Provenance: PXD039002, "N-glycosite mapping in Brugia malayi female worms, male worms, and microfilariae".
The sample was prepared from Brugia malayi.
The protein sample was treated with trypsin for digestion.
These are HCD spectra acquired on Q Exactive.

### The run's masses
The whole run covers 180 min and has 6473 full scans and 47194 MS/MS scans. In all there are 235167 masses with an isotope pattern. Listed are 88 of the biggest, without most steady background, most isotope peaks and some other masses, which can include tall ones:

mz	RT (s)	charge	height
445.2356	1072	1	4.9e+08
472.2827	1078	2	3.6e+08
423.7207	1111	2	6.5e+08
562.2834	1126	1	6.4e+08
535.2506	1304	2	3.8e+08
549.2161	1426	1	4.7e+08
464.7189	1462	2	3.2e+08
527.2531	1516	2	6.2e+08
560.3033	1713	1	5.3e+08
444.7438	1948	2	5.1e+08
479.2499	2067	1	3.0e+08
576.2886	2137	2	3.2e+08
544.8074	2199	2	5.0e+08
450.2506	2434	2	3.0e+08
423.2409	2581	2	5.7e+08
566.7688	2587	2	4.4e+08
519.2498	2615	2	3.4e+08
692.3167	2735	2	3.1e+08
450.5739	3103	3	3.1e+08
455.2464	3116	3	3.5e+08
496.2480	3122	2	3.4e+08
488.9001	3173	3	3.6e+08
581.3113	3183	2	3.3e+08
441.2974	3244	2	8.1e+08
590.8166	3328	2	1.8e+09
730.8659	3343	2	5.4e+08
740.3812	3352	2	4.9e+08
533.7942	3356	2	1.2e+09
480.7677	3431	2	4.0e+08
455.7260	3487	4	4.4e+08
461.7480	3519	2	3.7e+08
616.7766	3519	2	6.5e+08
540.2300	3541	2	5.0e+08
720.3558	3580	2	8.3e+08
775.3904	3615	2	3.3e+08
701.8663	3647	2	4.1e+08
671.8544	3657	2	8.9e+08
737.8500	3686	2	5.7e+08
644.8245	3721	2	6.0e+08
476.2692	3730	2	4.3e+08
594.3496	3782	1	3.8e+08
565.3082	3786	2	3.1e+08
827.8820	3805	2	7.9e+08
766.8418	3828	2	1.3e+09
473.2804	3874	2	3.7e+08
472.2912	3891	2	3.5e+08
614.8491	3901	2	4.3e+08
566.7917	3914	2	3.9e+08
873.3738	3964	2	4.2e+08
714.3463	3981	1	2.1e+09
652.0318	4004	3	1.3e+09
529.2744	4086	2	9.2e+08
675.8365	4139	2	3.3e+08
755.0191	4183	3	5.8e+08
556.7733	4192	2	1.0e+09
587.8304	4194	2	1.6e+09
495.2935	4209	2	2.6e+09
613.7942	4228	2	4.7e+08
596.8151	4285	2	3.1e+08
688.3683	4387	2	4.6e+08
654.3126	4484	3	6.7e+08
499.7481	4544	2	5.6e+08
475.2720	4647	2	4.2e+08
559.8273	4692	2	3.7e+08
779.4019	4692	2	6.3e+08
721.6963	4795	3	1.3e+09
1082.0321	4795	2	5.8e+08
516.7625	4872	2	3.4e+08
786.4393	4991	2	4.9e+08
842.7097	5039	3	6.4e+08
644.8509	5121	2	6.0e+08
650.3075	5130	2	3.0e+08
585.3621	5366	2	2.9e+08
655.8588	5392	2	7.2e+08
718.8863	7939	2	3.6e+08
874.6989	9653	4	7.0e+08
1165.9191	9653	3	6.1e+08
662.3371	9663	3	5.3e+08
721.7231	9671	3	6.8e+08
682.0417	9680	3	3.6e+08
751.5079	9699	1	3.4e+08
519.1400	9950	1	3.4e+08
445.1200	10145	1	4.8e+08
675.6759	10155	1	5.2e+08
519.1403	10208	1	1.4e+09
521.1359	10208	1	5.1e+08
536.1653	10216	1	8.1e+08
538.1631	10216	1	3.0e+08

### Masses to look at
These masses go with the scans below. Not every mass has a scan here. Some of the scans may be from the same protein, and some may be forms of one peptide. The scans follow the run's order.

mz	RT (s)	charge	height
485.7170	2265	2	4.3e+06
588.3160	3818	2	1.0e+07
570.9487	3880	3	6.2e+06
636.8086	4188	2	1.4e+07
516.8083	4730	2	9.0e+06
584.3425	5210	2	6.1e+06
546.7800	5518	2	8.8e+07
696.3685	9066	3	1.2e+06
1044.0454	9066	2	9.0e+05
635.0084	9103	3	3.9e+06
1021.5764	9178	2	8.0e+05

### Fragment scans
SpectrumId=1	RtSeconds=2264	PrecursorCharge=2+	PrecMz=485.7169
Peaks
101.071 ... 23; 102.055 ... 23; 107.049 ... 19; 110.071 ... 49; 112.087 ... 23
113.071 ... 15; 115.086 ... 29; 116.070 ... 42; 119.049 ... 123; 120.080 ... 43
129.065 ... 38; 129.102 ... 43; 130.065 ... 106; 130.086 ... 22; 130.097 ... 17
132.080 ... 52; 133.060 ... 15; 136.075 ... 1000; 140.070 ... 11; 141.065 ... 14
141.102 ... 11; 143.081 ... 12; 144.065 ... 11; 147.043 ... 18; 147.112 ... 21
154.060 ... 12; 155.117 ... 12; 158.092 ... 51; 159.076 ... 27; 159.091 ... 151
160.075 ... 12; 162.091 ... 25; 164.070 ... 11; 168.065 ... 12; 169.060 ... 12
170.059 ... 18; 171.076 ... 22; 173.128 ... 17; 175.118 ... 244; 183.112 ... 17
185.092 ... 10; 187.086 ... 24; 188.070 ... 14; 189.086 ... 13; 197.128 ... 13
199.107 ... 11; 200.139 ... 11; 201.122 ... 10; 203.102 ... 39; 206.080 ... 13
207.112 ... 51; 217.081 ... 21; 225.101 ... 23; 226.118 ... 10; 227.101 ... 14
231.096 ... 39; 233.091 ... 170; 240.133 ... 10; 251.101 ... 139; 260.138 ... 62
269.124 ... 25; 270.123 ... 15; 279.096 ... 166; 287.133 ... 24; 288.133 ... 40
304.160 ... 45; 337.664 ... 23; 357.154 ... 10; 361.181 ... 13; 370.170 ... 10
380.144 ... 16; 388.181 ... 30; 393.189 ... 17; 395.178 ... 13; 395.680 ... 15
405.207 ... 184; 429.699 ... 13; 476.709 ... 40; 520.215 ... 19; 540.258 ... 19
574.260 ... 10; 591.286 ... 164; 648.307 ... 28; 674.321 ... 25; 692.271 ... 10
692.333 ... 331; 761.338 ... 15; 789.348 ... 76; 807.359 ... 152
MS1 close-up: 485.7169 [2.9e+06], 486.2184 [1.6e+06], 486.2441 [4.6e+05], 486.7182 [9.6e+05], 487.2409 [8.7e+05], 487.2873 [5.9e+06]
Peak labels: y1 +R (175.118); y2 +E (304.160); y3 +T (405.207); y4 +W (591.286); y5 +T (692.333); y6 +D (807.359); b2 +YD (279.096); b3 +T (380.144); y1-NH3 (158.092); y2-NH3 (287.133); y3-NH3 (388.181); y4-NH3 (574.260); y5-H2O (674.321); y5-H2O 2+ (337.664); y6-H2O (789.348); y6-H2O 2+ (395.178); a2 (251.101); parent-H2O 2+ (476.709); int(DT-CO) (189.086); int(TE-CO) (203.102); int(DT) (217.081); int(TE) (231.096); int(TW-CO) (260.138); int(TW-H2O) (270.123); int(TW) (288.133); immonium E (102.055); immonium R-NH3 (112.087); immonium Y (136.075); immonium W (159.091)
Peptide call: YDTWTER
Confidence: confident, 99%
Source protein: Signal peptidase complex subunit 2 (bma-spcs-2, A0A0J9Y180)

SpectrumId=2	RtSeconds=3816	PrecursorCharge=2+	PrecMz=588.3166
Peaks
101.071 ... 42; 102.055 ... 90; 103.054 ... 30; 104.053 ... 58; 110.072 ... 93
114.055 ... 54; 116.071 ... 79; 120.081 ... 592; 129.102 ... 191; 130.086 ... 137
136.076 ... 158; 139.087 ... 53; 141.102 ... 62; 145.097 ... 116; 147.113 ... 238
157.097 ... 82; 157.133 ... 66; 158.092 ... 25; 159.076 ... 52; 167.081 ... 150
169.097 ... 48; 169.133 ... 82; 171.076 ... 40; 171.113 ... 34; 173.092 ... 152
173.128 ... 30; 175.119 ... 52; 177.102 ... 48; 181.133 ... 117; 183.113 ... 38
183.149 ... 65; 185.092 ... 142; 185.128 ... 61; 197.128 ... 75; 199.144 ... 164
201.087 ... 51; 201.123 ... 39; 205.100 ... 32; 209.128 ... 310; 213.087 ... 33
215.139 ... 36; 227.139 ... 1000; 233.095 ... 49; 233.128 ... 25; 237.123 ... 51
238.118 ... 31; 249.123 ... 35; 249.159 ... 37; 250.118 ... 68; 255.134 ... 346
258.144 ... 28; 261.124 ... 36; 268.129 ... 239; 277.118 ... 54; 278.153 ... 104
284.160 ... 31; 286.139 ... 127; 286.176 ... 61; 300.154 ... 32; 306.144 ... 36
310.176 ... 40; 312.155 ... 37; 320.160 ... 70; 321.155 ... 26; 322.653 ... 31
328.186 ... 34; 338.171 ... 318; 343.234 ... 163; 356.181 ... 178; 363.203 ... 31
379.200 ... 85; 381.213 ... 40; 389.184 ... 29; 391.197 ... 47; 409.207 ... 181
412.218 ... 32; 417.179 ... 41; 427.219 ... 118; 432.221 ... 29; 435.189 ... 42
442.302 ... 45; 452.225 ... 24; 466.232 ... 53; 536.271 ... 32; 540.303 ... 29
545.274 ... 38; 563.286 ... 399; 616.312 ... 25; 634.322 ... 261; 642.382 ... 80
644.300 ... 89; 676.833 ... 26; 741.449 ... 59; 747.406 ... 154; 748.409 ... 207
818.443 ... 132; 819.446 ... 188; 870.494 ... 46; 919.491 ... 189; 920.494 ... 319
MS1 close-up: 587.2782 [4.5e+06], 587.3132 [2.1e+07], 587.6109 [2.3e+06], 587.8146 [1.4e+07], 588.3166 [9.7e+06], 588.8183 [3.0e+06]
Peak labels: y1 +K (147.113); y3 +PV (343.234); y4 +V (442.302); y5 2+ +E (286.176); y6 +A (642.382); y7 +V (741.449); y8 +E (870.494); b2 +TG (159.076); b3 +F (306.144); b4 +E (435.189); y1-H2O (129.102); y1-NH3 (130.086); b4-H2O (417.179); a3 (278.153); immonium E (102.055); immonium F (120.081)
Peptide call: TGFEVAEVPVK
Confidence: confident, 99%
Source protein: Bm4224 (Bm1_35785, A0A0I9N4F5)

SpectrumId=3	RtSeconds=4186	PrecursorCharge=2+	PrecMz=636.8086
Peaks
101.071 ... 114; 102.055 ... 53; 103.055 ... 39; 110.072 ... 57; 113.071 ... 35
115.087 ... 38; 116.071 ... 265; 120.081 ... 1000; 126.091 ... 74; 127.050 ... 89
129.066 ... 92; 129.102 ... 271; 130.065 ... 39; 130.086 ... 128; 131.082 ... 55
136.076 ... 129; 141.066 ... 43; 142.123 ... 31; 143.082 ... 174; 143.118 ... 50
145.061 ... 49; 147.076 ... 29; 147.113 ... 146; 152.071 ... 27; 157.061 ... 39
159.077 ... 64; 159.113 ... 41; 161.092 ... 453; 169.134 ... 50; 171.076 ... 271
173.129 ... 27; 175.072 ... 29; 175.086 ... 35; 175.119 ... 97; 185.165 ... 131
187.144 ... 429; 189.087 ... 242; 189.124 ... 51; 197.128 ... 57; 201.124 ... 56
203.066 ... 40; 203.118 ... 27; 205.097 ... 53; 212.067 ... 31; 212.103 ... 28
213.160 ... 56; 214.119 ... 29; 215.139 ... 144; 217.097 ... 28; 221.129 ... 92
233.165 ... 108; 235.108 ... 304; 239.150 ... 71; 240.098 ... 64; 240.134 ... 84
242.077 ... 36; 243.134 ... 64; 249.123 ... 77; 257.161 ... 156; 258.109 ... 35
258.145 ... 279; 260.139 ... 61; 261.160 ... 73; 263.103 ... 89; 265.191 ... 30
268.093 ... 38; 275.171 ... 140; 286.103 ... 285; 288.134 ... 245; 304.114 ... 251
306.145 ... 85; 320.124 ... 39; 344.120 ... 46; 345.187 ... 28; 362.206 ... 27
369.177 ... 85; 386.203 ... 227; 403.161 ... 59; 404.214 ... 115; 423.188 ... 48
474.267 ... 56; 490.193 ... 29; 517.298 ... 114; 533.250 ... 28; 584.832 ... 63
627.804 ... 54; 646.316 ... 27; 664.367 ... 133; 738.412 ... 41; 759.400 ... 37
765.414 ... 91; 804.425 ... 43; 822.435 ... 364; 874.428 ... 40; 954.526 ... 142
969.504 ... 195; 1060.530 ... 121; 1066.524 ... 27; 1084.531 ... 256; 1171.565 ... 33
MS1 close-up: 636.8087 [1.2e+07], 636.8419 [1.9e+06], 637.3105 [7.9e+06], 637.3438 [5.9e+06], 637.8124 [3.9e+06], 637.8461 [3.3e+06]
Peak labels: y1 +K (147.113); y2 +Q (275.171); y3 +E (404.214); y4 +L (517.298); y5 +F (664.367); y6 +T (765.414); y7 +G (822.435); y8 +F (969.504); y9 +D (1084.531); y10 +S (1171.565); b2 +TS (189.087); b3 +D (304.114); y1-H2O (129.102); y1-NH3 (130.086); y2-H2O (257.161); y2-NH3 (258.145); y3-H2O (386.203); y7-H2O (804.425); y9-H2O (1066.524); b2-H2O (171.076); b3-H2O (286.103); b5-H2O (490.193); a2 (161.092); parent-H2O 2+ (627.804); int(GT-CO) (131.082); int(GT-H2O) (141.066); int(GT) (159.077); int(SD-CO) (175.072); int(SD) (203.066); int(FG) (205.097); int(LE-CO) (215.139); int(TF-CO) (221.129); int(FL-CO) (233.165); int(DF-CO) (235.108); int(EQ-H2O) (240.098); int(LE) (243.134); int(TF) (249.123); int(EQ) (258.109); int(FL) (261.160); int(DF) (263.103); int(FGT-H2O) (288.134); int(FGT) (306.145); int(DFG) (320.124); int(TFL) (362.206); immonium Q (101.071); immonium E (102.055); immonium F (120.081)
Peptide call: TSDFGTFLEQK
Confidence: confident, 99%
Source protein: BMA-CHP-1, isoform b (Bma-chp-1, A0A0K0JRP1)

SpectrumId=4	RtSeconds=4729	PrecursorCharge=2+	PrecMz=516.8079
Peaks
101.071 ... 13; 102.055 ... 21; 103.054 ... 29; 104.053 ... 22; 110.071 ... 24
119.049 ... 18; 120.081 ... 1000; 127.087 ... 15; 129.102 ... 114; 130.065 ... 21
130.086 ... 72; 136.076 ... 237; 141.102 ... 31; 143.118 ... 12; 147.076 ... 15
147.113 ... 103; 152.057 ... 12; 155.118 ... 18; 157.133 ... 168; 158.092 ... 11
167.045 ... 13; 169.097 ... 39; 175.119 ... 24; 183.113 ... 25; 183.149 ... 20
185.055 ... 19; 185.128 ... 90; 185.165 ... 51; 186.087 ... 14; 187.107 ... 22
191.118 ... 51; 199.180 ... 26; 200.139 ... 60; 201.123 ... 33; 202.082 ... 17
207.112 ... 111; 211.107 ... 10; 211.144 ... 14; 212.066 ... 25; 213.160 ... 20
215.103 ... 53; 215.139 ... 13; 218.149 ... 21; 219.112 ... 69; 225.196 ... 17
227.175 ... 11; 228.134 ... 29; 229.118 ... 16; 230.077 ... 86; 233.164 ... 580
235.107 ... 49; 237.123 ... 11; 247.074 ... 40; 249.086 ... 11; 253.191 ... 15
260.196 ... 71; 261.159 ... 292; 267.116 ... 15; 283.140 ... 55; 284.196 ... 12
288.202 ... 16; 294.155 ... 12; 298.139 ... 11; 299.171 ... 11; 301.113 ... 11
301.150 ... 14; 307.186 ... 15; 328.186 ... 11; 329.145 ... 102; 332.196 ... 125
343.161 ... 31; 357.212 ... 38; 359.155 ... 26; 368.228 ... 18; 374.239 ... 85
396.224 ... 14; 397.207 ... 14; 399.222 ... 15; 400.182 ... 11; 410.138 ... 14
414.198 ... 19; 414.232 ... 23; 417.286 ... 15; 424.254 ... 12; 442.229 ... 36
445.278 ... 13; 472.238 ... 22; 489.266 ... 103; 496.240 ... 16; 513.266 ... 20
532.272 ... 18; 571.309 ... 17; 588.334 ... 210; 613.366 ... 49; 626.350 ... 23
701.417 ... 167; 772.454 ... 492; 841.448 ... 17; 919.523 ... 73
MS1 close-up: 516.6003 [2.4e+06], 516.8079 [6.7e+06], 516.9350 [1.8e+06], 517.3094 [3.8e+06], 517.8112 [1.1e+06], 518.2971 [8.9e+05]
Peak labels: y1 +K (147.113); y2 +L (260.196); y3 +N (374.239); y4 +D (489.266); y5 +V (588.334); y6 +I (701.417); y7 +A (772.454); y8 +F (919.523); b2 +LF (261.159); b3 +A (332.196); b4 +I (445.278); y1-H2O (129.102); y1-NH3 (130.086); y3-NH3 (357.212); y4-NH3 (472.238); y5-NH3 (571.309); a2 (233.164); a4 (417.286); int(AI-CO) (157.133); int(AI) (185.128); int(IV-CO) (185.165); int(VD-CO) (187.107); int(FA-CO) (191.118); int(NL-CO) (200.139); int(DN-CO) (202.082); int(IV) (213.160); int(VD) (215.103); int(FA) (219.112); int(NL) (228.134); int(DN) (230.077); int(AIV) (284.196); int(IVD) (328.186); int(VDN) (329.145); int(DNL) (343.161); int(AIVD) (399.222); int(IVDN) (442.229); immonium F (120.081)
Peptide call: LFAIVDNLK
Confidence: confident, 99%
Source protein: Bm1988, isoform b (bma-srp-2.5, A0A0J9XMW6)

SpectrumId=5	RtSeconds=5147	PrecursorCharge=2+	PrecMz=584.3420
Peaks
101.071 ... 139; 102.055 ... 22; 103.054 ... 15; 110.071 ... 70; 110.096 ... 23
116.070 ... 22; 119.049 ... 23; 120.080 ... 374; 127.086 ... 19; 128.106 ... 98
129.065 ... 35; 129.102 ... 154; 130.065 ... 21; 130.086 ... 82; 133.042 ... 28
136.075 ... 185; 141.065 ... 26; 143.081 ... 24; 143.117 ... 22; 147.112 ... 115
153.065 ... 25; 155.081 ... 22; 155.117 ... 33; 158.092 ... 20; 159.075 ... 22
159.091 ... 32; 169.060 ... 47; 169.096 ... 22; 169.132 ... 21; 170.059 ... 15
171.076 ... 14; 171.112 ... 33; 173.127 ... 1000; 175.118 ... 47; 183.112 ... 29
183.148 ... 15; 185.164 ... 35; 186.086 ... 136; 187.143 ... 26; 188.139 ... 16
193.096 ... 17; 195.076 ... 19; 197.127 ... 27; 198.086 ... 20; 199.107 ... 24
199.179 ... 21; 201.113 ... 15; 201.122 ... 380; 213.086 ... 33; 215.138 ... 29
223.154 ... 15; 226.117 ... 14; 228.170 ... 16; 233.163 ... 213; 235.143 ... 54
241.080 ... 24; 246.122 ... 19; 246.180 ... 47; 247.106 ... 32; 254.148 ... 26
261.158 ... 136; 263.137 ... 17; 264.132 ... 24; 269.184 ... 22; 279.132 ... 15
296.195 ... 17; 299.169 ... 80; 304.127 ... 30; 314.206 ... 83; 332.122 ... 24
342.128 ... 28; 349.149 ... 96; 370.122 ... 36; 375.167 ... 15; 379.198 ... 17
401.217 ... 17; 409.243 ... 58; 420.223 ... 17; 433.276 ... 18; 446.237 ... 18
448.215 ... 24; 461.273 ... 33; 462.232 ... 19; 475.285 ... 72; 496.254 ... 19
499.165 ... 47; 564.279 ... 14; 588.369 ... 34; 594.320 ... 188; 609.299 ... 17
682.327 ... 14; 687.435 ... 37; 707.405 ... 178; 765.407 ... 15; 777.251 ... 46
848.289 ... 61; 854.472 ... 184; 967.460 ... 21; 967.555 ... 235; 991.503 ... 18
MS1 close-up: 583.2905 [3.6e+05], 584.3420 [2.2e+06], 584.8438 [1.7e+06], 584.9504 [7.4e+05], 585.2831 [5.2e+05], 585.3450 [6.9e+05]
Peak labels: y1 +K (147.112); y2 +V (246.180); y3 +Y (409.243); y5 +GQ (594.320); y6 +I (707.405); y7 +F (854.472); y8 +L (967.555); b2 +TV (201.122); b3 +L (314.206); b4 +F (461.273); y1-H2O (129.102); y1-NH3 (130.086); y2-H2O (228.170); b2-H2O (183.112); b3-H2O (296.195); a2 (173.127); a4 (433.276); int(IG-CO) (143.117); int(GQ-CO) (158.092); int(IG) (171.112); int(GQ) (186.086); int(LF-CO) (233.163); int(YV-CO) (235.143); int(LF) (261.158); int(YV) (263.137); int(IGQ) (299.169); int(GQY) (349.149); int(FIGQ) (446.237); int(GQYV) (448.215); int(IGQY) (462.232); immonium Q (101.071); immonium F (120.080); immonium Y (136.075)
Peptide call: TVLFIGQYVK
Confidence: fairly confident, 95%
Source protein: Bm1988, isoform b (bma-srp-2.5, A0A0J9XMW6)

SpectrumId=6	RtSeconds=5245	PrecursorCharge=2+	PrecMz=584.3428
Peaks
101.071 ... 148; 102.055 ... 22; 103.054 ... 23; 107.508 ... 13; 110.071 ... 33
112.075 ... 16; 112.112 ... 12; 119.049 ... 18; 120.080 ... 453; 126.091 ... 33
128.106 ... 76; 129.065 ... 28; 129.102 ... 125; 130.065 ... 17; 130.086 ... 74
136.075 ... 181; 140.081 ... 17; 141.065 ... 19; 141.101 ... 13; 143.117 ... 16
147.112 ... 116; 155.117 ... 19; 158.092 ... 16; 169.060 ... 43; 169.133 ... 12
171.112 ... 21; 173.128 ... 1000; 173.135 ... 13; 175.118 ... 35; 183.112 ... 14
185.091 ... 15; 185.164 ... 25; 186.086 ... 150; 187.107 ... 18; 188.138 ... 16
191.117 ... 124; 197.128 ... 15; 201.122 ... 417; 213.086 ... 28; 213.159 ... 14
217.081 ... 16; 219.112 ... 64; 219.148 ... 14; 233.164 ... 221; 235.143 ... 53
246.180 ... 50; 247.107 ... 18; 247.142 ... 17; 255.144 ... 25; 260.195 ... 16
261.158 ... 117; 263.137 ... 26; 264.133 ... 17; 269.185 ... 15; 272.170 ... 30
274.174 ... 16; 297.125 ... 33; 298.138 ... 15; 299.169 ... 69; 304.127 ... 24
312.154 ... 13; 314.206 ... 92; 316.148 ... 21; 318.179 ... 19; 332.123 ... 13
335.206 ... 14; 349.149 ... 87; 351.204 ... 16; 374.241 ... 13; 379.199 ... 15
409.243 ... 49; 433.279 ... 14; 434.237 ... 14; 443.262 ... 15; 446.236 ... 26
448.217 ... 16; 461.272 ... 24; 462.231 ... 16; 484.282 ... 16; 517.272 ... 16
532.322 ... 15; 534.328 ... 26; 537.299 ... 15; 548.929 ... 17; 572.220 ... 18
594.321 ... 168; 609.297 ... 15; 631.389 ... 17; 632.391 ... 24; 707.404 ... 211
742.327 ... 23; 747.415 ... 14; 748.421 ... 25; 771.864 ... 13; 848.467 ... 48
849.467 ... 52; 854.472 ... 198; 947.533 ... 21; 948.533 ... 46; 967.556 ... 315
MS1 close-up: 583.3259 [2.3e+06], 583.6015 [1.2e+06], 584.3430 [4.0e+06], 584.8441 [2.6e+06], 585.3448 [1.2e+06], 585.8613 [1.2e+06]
The same precursor as scan 5, but 2 min later. Shared peaks include that scan's b4, y1, y2, y3, y5, y6, y7 and y8.
Peak labels: y1 +K (147.112); y2 +V (246.180); y3 +Y (409.243); y4 +Q (537.299); y5 +G (594.321); y6 +I (707.404); y7 +F (854.472); y8 +L (967.556); y8 2+ (484.282); b2 +TV (201.122); b3 +L (314.206); b4 +F (461.272); y1-H2O (129.102); y1-NH3 (130.086); b2-H2O (183.112); b4-H2O (443.262); a2 (173.128); a4 (433.279); int(IG-CO) (143.117); int(GQ-CO) (158.092); int(IG) (171.112); int(VL-CO) (185.164); int(GQ) (186.086); int(VL) (213.159); int(LF-CO) (233.164); int(YV-CO) (235.143); int(LF) (261.158); int(YV) (263.137); int(IGQ) (299.169); int(FIG) (318.179); int(GQY) (349.149); int(LFI) (374.241); int(FIGQ) (446.236); int(GQYV) (448.217); int(IGQY) (462.231); immonium Q (101.071); immonium F (120.080); immonium Y (136.075)
Peptide call: TVLFIGQYVK
Confidence: fairly confident, 95%
Source protein: Bm1988, isoform b (bma-srp-2.5, A0A0J9XMW6)

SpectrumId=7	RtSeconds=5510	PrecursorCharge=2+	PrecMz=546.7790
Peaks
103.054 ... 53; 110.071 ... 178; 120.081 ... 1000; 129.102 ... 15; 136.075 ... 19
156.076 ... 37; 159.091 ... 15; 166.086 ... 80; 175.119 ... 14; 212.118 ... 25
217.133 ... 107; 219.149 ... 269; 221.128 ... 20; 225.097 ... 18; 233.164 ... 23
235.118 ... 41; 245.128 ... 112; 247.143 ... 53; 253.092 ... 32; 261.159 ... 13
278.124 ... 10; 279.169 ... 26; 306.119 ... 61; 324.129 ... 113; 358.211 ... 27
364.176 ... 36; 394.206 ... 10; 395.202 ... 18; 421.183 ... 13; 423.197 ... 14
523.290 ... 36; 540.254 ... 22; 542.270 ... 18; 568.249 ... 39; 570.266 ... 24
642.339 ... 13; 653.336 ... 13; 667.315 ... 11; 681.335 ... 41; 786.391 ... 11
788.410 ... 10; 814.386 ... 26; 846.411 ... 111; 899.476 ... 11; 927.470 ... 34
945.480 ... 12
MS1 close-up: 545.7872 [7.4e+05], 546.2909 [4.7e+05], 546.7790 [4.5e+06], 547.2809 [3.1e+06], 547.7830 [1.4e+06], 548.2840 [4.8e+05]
Peak labels: y1 +F (166.086); y2 +L (279.169); y4 +PF (523.290); y7 +ADH (846.411); y8 +V (945.480); b2 +FV (247.143); b5 +ADH (570.266); b6 +P (667.315); b7 +F (814.386); b8 +L (927.470); y2-H2O (261.159); a2 (219.149); a5 (542.270); a7 (786.391); a8 (899.476); int(PF-CO) (217.133); int(DH-CO) (225.097); int(HP) (235.118); int(PF) (245.128); int(DH) (253.092); int(ADH) (324.129); int(PFL) (358.211); int(ADHP) (421.183); int(VADH) (423.197); immonium H (110.071); immonium F (120.081)
Peptide call: FVADHPFLF
Confidence: confident, 99%
Source protein: Bm1988, isoform b (bma-srp-2.5, A0A0J9XMW6)

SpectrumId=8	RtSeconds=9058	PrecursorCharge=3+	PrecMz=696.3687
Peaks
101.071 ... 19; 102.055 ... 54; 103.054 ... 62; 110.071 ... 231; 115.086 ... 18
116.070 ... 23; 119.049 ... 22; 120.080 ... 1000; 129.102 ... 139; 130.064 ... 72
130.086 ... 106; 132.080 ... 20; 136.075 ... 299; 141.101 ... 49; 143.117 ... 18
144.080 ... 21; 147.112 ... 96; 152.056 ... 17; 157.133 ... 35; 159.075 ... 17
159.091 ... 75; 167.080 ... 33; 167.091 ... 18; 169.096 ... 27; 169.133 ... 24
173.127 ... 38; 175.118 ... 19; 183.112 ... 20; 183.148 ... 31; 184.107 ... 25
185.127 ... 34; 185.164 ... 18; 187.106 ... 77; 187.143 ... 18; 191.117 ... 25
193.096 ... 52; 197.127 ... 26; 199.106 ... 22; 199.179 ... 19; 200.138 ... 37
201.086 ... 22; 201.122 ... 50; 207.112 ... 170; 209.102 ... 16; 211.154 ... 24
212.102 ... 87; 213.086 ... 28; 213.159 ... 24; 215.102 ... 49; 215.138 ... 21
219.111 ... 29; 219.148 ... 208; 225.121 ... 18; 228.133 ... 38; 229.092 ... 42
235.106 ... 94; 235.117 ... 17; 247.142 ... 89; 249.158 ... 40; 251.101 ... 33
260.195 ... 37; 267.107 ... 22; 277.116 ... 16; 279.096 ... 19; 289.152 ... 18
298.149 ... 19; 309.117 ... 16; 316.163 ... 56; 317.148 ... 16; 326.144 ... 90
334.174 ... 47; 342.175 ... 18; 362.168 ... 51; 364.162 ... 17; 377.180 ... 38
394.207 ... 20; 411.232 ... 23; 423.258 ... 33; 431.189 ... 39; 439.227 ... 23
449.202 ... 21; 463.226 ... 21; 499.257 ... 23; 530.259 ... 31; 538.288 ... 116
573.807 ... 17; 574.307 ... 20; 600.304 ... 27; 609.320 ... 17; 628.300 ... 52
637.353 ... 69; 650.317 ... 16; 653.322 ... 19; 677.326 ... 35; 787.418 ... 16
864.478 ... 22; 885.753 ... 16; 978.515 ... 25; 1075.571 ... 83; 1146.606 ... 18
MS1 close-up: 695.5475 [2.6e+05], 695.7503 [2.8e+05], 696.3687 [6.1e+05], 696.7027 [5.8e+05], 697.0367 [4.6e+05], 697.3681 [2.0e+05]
Peak labels: y1 +K (147.112); y2 +I (260.195); y3 +Y (423.258); y4 +D (538.288); y5 +V (637.353); y7 +NI (864.478); y8 +N (978.515); y9 +P (1075.571); y10 +A (1146.606); y10 2+ (573.807); b2 +FV (247.142); b3 +S (334.174); y1-H2O (129.102); y1-NH3 (130.086); b3-H2O (316.163); b4-H2O (463.226); b6-H2O (677.326); a2 (219.148); int(AP-CO) (141.101); int(AP) (169.096); int(PN-CO) (184.107); int(IV-CO) (185.164); int(VS) (187.106); int(FA-CO) (191.117); int(NI-CO) (200.138); int(SF-CO) (207.112); int(PN) (212.102); int(IV) (213.159); int(VD) (215.102); int(FA) (219.111); int(NI) (228.133); int(NN) (229.092); int(SF) (235.106); int(DY-CO) (251.101); int(DY) (279.096); int(PNN) (326.144); int(NNI) (342.175); int(FVD) (362.168); int(PNNI) (439.227); int(SFVD) (449.202); int(PNNIVD) (653.322); immonium F (120.080); immonium Y (136.075); y10 2+ iso1 (574.307)
Peptide call: FVSFVDVFAPNNIVDYIK
Confidence: confident, 99%
Source protein: Bm9218 (Bm9218, A0A0K0JYI2)

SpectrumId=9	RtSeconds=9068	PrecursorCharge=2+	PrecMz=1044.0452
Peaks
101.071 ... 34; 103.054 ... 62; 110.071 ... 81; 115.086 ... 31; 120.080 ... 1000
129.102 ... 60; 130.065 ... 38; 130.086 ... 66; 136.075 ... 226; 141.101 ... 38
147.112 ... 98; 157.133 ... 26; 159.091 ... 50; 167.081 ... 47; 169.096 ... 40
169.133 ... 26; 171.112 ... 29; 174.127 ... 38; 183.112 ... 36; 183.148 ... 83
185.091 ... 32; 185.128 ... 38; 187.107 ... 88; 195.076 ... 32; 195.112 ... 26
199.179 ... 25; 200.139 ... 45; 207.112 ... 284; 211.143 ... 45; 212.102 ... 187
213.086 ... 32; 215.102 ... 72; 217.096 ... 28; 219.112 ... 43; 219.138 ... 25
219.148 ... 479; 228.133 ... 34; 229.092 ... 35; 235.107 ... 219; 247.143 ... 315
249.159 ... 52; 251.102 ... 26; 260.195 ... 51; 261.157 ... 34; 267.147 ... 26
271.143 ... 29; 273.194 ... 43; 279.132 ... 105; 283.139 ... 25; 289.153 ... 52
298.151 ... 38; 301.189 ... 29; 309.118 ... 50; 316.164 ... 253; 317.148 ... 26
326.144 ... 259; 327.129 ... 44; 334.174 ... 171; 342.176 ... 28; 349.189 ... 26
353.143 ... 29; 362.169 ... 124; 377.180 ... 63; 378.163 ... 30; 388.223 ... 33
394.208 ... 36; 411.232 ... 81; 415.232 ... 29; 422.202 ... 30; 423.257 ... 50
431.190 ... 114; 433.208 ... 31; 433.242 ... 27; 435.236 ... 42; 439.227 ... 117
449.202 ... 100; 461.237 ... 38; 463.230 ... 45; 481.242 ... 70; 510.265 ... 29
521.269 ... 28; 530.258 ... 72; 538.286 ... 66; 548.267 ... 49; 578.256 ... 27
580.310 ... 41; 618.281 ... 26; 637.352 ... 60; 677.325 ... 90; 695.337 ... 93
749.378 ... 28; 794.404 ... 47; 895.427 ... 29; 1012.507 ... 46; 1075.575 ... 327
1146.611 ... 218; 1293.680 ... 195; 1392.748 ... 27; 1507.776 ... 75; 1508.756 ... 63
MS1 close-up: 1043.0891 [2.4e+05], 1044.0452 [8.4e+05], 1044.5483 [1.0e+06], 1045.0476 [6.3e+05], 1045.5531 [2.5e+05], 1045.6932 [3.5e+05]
The same neutral mass as scan 8, at another charge and at about the same time. Shared peaks include scan 8's b3, y1, y2, y3, y4, y5, y9 and y10.
Peak labels: y1 +K (147.112); y2 +I (260.195); y3 +Y (423.257); y4 +D (538.286); y5 +V (637.352); y9 (1075.575); y10 +A (1146.611); y11 +F (1293.680); y12 +V (1392.748); y13 +D (1507.776); b2 +FV (247.143); b3 +S (334.174); b4 +F (481.242); b5 +V (580.310); b6 +D (695.337); b7 +V (794.404); b9 +FA (1012.507); y1-H2O (129.102); y1-NH3 (130.086); b3-H2O (316.164); b4-H2O (463.230); b6-H2O (677.325); a2 (219.148); int(AP-CO) (141.101); int(AP) (169.096); int(VS) (187.107); int(NI-CO) (200.139); int(SF-CO) (207.112); int(PN) (212.102); int(VD) (215.102); int(SF-H2O) (217.096); int(FA) (219.112); int(NI) (228.133); int(NN) (229.092); int(SF) (235.107); int(APN) (283.139); int(PNN) (326.144); int(NNI) (342.176); int(FVD) (362.169); int(VDY) (378.163); int(VFAP) (415.232); int(DVFA) (433.208); int(VSFV) (433.242); int(PNNI) (439.227); int(SFVD) (449.202); int(FVDV) (461.237); immonium F (120.080); immonium Y (136.075)
Peptide call: FVSFVDVFAPNNIVDYIK
Confidence: confident, 99%
Source protein: Bm9218 (Bm9218, A0A0K0JYI2)

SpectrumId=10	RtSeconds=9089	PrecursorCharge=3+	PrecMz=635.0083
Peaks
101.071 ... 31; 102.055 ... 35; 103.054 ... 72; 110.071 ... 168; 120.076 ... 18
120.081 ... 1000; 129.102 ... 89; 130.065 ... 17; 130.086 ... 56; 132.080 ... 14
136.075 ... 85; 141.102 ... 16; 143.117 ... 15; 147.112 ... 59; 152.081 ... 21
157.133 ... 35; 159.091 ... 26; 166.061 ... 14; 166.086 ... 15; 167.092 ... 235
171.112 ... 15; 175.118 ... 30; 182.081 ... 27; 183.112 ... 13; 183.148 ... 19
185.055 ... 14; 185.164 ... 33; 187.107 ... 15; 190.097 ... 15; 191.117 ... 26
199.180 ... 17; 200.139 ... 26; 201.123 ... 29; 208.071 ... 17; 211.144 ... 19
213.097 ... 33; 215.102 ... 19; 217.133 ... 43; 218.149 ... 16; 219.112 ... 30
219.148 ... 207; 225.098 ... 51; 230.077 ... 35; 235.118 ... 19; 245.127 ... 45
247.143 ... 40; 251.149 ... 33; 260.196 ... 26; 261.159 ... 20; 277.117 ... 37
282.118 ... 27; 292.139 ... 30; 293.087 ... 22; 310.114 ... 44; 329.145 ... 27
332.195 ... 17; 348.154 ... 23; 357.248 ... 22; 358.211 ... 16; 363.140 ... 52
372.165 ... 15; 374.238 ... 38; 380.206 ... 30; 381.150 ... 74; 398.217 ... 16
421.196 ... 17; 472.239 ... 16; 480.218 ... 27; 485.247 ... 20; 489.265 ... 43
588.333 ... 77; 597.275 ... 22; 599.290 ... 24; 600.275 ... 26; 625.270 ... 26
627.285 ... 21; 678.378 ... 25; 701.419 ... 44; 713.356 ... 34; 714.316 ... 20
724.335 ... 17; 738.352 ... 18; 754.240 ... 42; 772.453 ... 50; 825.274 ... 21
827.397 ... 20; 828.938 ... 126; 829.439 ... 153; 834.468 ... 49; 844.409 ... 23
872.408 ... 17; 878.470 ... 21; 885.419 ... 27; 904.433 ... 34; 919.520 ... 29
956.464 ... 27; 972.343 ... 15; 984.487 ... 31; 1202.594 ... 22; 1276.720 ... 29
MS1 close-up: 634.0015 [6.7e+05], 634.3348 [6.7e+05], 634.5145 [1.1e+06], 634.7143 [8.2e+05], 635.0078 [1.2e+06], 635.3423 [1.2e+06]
Relative to scan 4, this peptide measures about 870.40 Da heavier. Recurring here: that scan's y1, y2, y3, y4, y5, y6, y7 and y8. Moved by the same mass: that scan's b3 to 1202.594 (b10 here).
Peak labels: y1 +K (147.112); y2 +L (260.196); y3 +N (374.238); y4 +D (489.265); y5 +V (588.333); y6 +I (701.419); y7 +A (772.453); y8 +F (919.520); y11 +PFL (1276.720); y14 2+ +ADH(cam) (828.938); y15 2+ +V (878.470); b2 +FV (247.143); b5 +ADH(cam) (627.285); b6 +P (724.335); b8 +FL (984.487); b10 +FA (1202.594); y1-H2O (129.102); y1-NH3 (130.086); y4-NH3 (472.239); a2 (219.148); a5 (599.290); int(VA-CO) (143.117); int(VA) (171.112); int(VD-CO) (187.107); int(FA-CO) (191.117); int(VD) (215.102); int(PF-CO) (217.133); int(FA) (219.112); int(DN) (230.077); int(PF) (245.127); int(FL) (261.159); int(DH(cam)-CO) (282.118); int(H(cam)P) (292.139); int(DH(cam)) (310.114); int(VDN) (329.145); int(LFA) (332.195); int(PFL) (358.211); int(ADH(cam)) (381.150); int(VADH(cam)) (480.218); immonium H (110.071); immonium F (120.081); y14 2+ iso1 (829.439)
Peptide call: FVADH(cam)PFLFAIVDNLK
Confidence: leaning, 70%
Competing matches: none of these, doubtful, 30%
Source protein: Bm1988, isoform b (bma-srp-2.5, A0A0J9XMW6), if the peptide is right

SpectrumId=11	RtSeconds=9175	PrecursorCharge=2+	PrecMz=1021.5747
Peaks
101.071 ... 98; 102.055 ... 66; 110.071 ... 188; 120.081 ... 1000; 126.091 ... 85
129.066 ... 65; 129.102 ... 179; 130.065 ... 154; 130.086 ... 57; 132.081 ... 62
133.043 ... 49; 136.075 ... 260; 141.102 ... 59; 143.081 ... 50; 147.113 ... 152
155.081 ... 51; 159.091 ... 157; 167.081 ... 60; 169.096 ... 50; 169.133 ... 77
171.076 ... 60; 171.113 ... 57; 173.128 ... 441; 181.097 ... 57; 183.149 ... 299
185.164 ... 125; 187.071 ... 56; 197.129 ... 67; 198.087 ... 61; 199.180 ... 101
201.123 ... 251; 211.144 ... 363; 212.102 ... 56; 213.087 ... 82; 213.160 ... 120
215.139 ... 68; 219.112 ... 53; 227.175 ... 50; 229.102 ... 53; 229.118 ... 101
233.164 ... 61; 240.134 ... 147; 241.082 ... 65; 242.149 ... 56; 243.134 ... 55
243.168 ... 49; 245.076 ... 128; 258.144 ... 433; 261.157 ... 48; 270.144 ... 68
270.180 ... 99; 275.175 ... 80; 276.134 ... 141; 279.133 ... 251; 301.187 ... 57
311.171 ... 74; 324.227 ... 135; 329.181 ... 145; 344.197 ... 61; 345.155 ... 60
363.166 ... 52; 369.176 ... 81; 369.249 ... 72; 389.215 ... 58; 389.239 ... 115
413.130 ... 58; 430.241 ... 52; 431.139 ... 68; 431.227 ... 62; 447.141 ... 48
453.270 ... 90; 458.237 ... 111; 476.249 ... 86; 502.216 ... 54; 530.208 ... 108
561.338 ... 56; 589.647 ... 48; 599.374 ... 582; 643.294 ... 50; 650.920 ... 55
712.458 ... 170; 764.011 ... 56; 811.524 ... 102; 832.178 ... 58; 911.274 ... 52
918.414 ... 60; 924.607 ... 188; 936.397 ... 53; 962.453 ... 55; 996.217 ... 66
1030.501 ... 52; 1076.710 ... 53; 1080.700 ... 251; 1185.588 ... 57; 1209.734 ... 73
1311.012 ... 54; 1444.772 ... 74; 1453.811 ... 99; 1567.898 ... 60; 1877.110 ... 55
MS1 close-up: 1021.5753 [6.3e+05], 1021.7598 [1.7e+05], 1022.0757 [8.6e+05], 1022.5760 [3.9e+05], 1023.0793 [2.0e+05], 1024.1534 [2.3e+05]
Peak labels: y1 +K (147.113); y3 +LE (389.239); y5 +PL (599.374); y6 +L (712.458); y7 +V (811.524); y8 +I (924.607); y10 +GV (1080.700); y11 +E (1209.734); y13 +DE (1453.811); b2 +SI (201.123); b3 +G (258.144); b4 +A (329.181); b5 +F (476.249); y1-H2O (129.102); y1-NH3 (130.086); b3-H2O (240.134); b4-H2O (311.171); b5-H2O (458.237); a2 (173.128); a4 (301.187); int(GA-CO) (101.071); int(GA) (129.066); int(IG) (171.113); int(LP-CO) (183.149); int(VI-CO) (185.164); int(EG) (187.071); int(LL-CO) (199.180); int(LP) (211.144); int(VI) (213.160); int(LE-CO) (215.139); int(AF) (219.112); int(LL) (227.175); int(ID) (229.118); int(FI-CO) (233.164); int(IGA) (242.149); int(LE) (243.134); int(DE) (245.076); int(FI) (261.157); int(GVI) (270.180); int(GAF) (276.134); int(LPL) (324.227); int(GVIV) (369.249); int(IGAF) (389.215); int(DEEG) (431.139); int(PLLE) (453.270); immonium E (102.055); immonium F (120.081)
Peptide call: SIGAFIDEEGVIVLPLLEK
Confidence: confident, 99%
Source protein: Signal peptidase complex subunit 2 (bma-spcs-2, A0A0J9Y180)

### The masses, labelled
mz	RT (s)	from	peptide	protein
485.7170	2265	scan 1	YDTWTER	bma-spcs-2
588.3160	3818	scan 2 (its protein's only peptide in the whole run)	TGFEVAEVPVK	Bm4224 (A0A0I9N4F5) (rests on one peptide)
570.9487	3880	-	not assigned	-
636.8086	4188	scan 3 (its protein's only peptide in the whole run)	TSDFGTFLEQK	Bma-chp-1 (rests on one peptide)
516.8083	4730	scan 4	LFAIVDNLK	bma-srp-2.5
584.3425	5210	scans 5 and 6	TVLFIGQYVK	bma-srp-2.5
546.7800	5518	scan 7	FVADHPFLF	bma-srp-2.5
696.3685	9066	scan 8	FVSFVDVFAPNNIVDYIK	Bm9218 (A0A0K0JYI2)
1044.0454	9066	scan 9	FVSFVDVFAPNNIVDYIK	Bm9218 (A0A0K0JYI2)
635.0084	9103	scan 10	FVADH(cam)PFLFAIVDNLK (uncertain)	bma-srp-2.5, if the peptide is right
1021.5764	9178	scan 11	SIGAFIDEEGVIVLPLLEK	bma-spcs-2

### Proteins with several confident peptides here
- Scans 1 and 11: 2 peptides of Signal peptidase complex subunit 2 (bma-spcs-2, A0A0J9Y180). These scans cover residues 49-55 and 168-186 of its 200 residues.
- Scans 4, 5, 6 and 7: 3 peptides of Bm1988, isoform b (bma-srp-2.5, A0A0J9XMW6). These scans cover residues 365-390 of its 390 residues. Scan 10 may belong here too.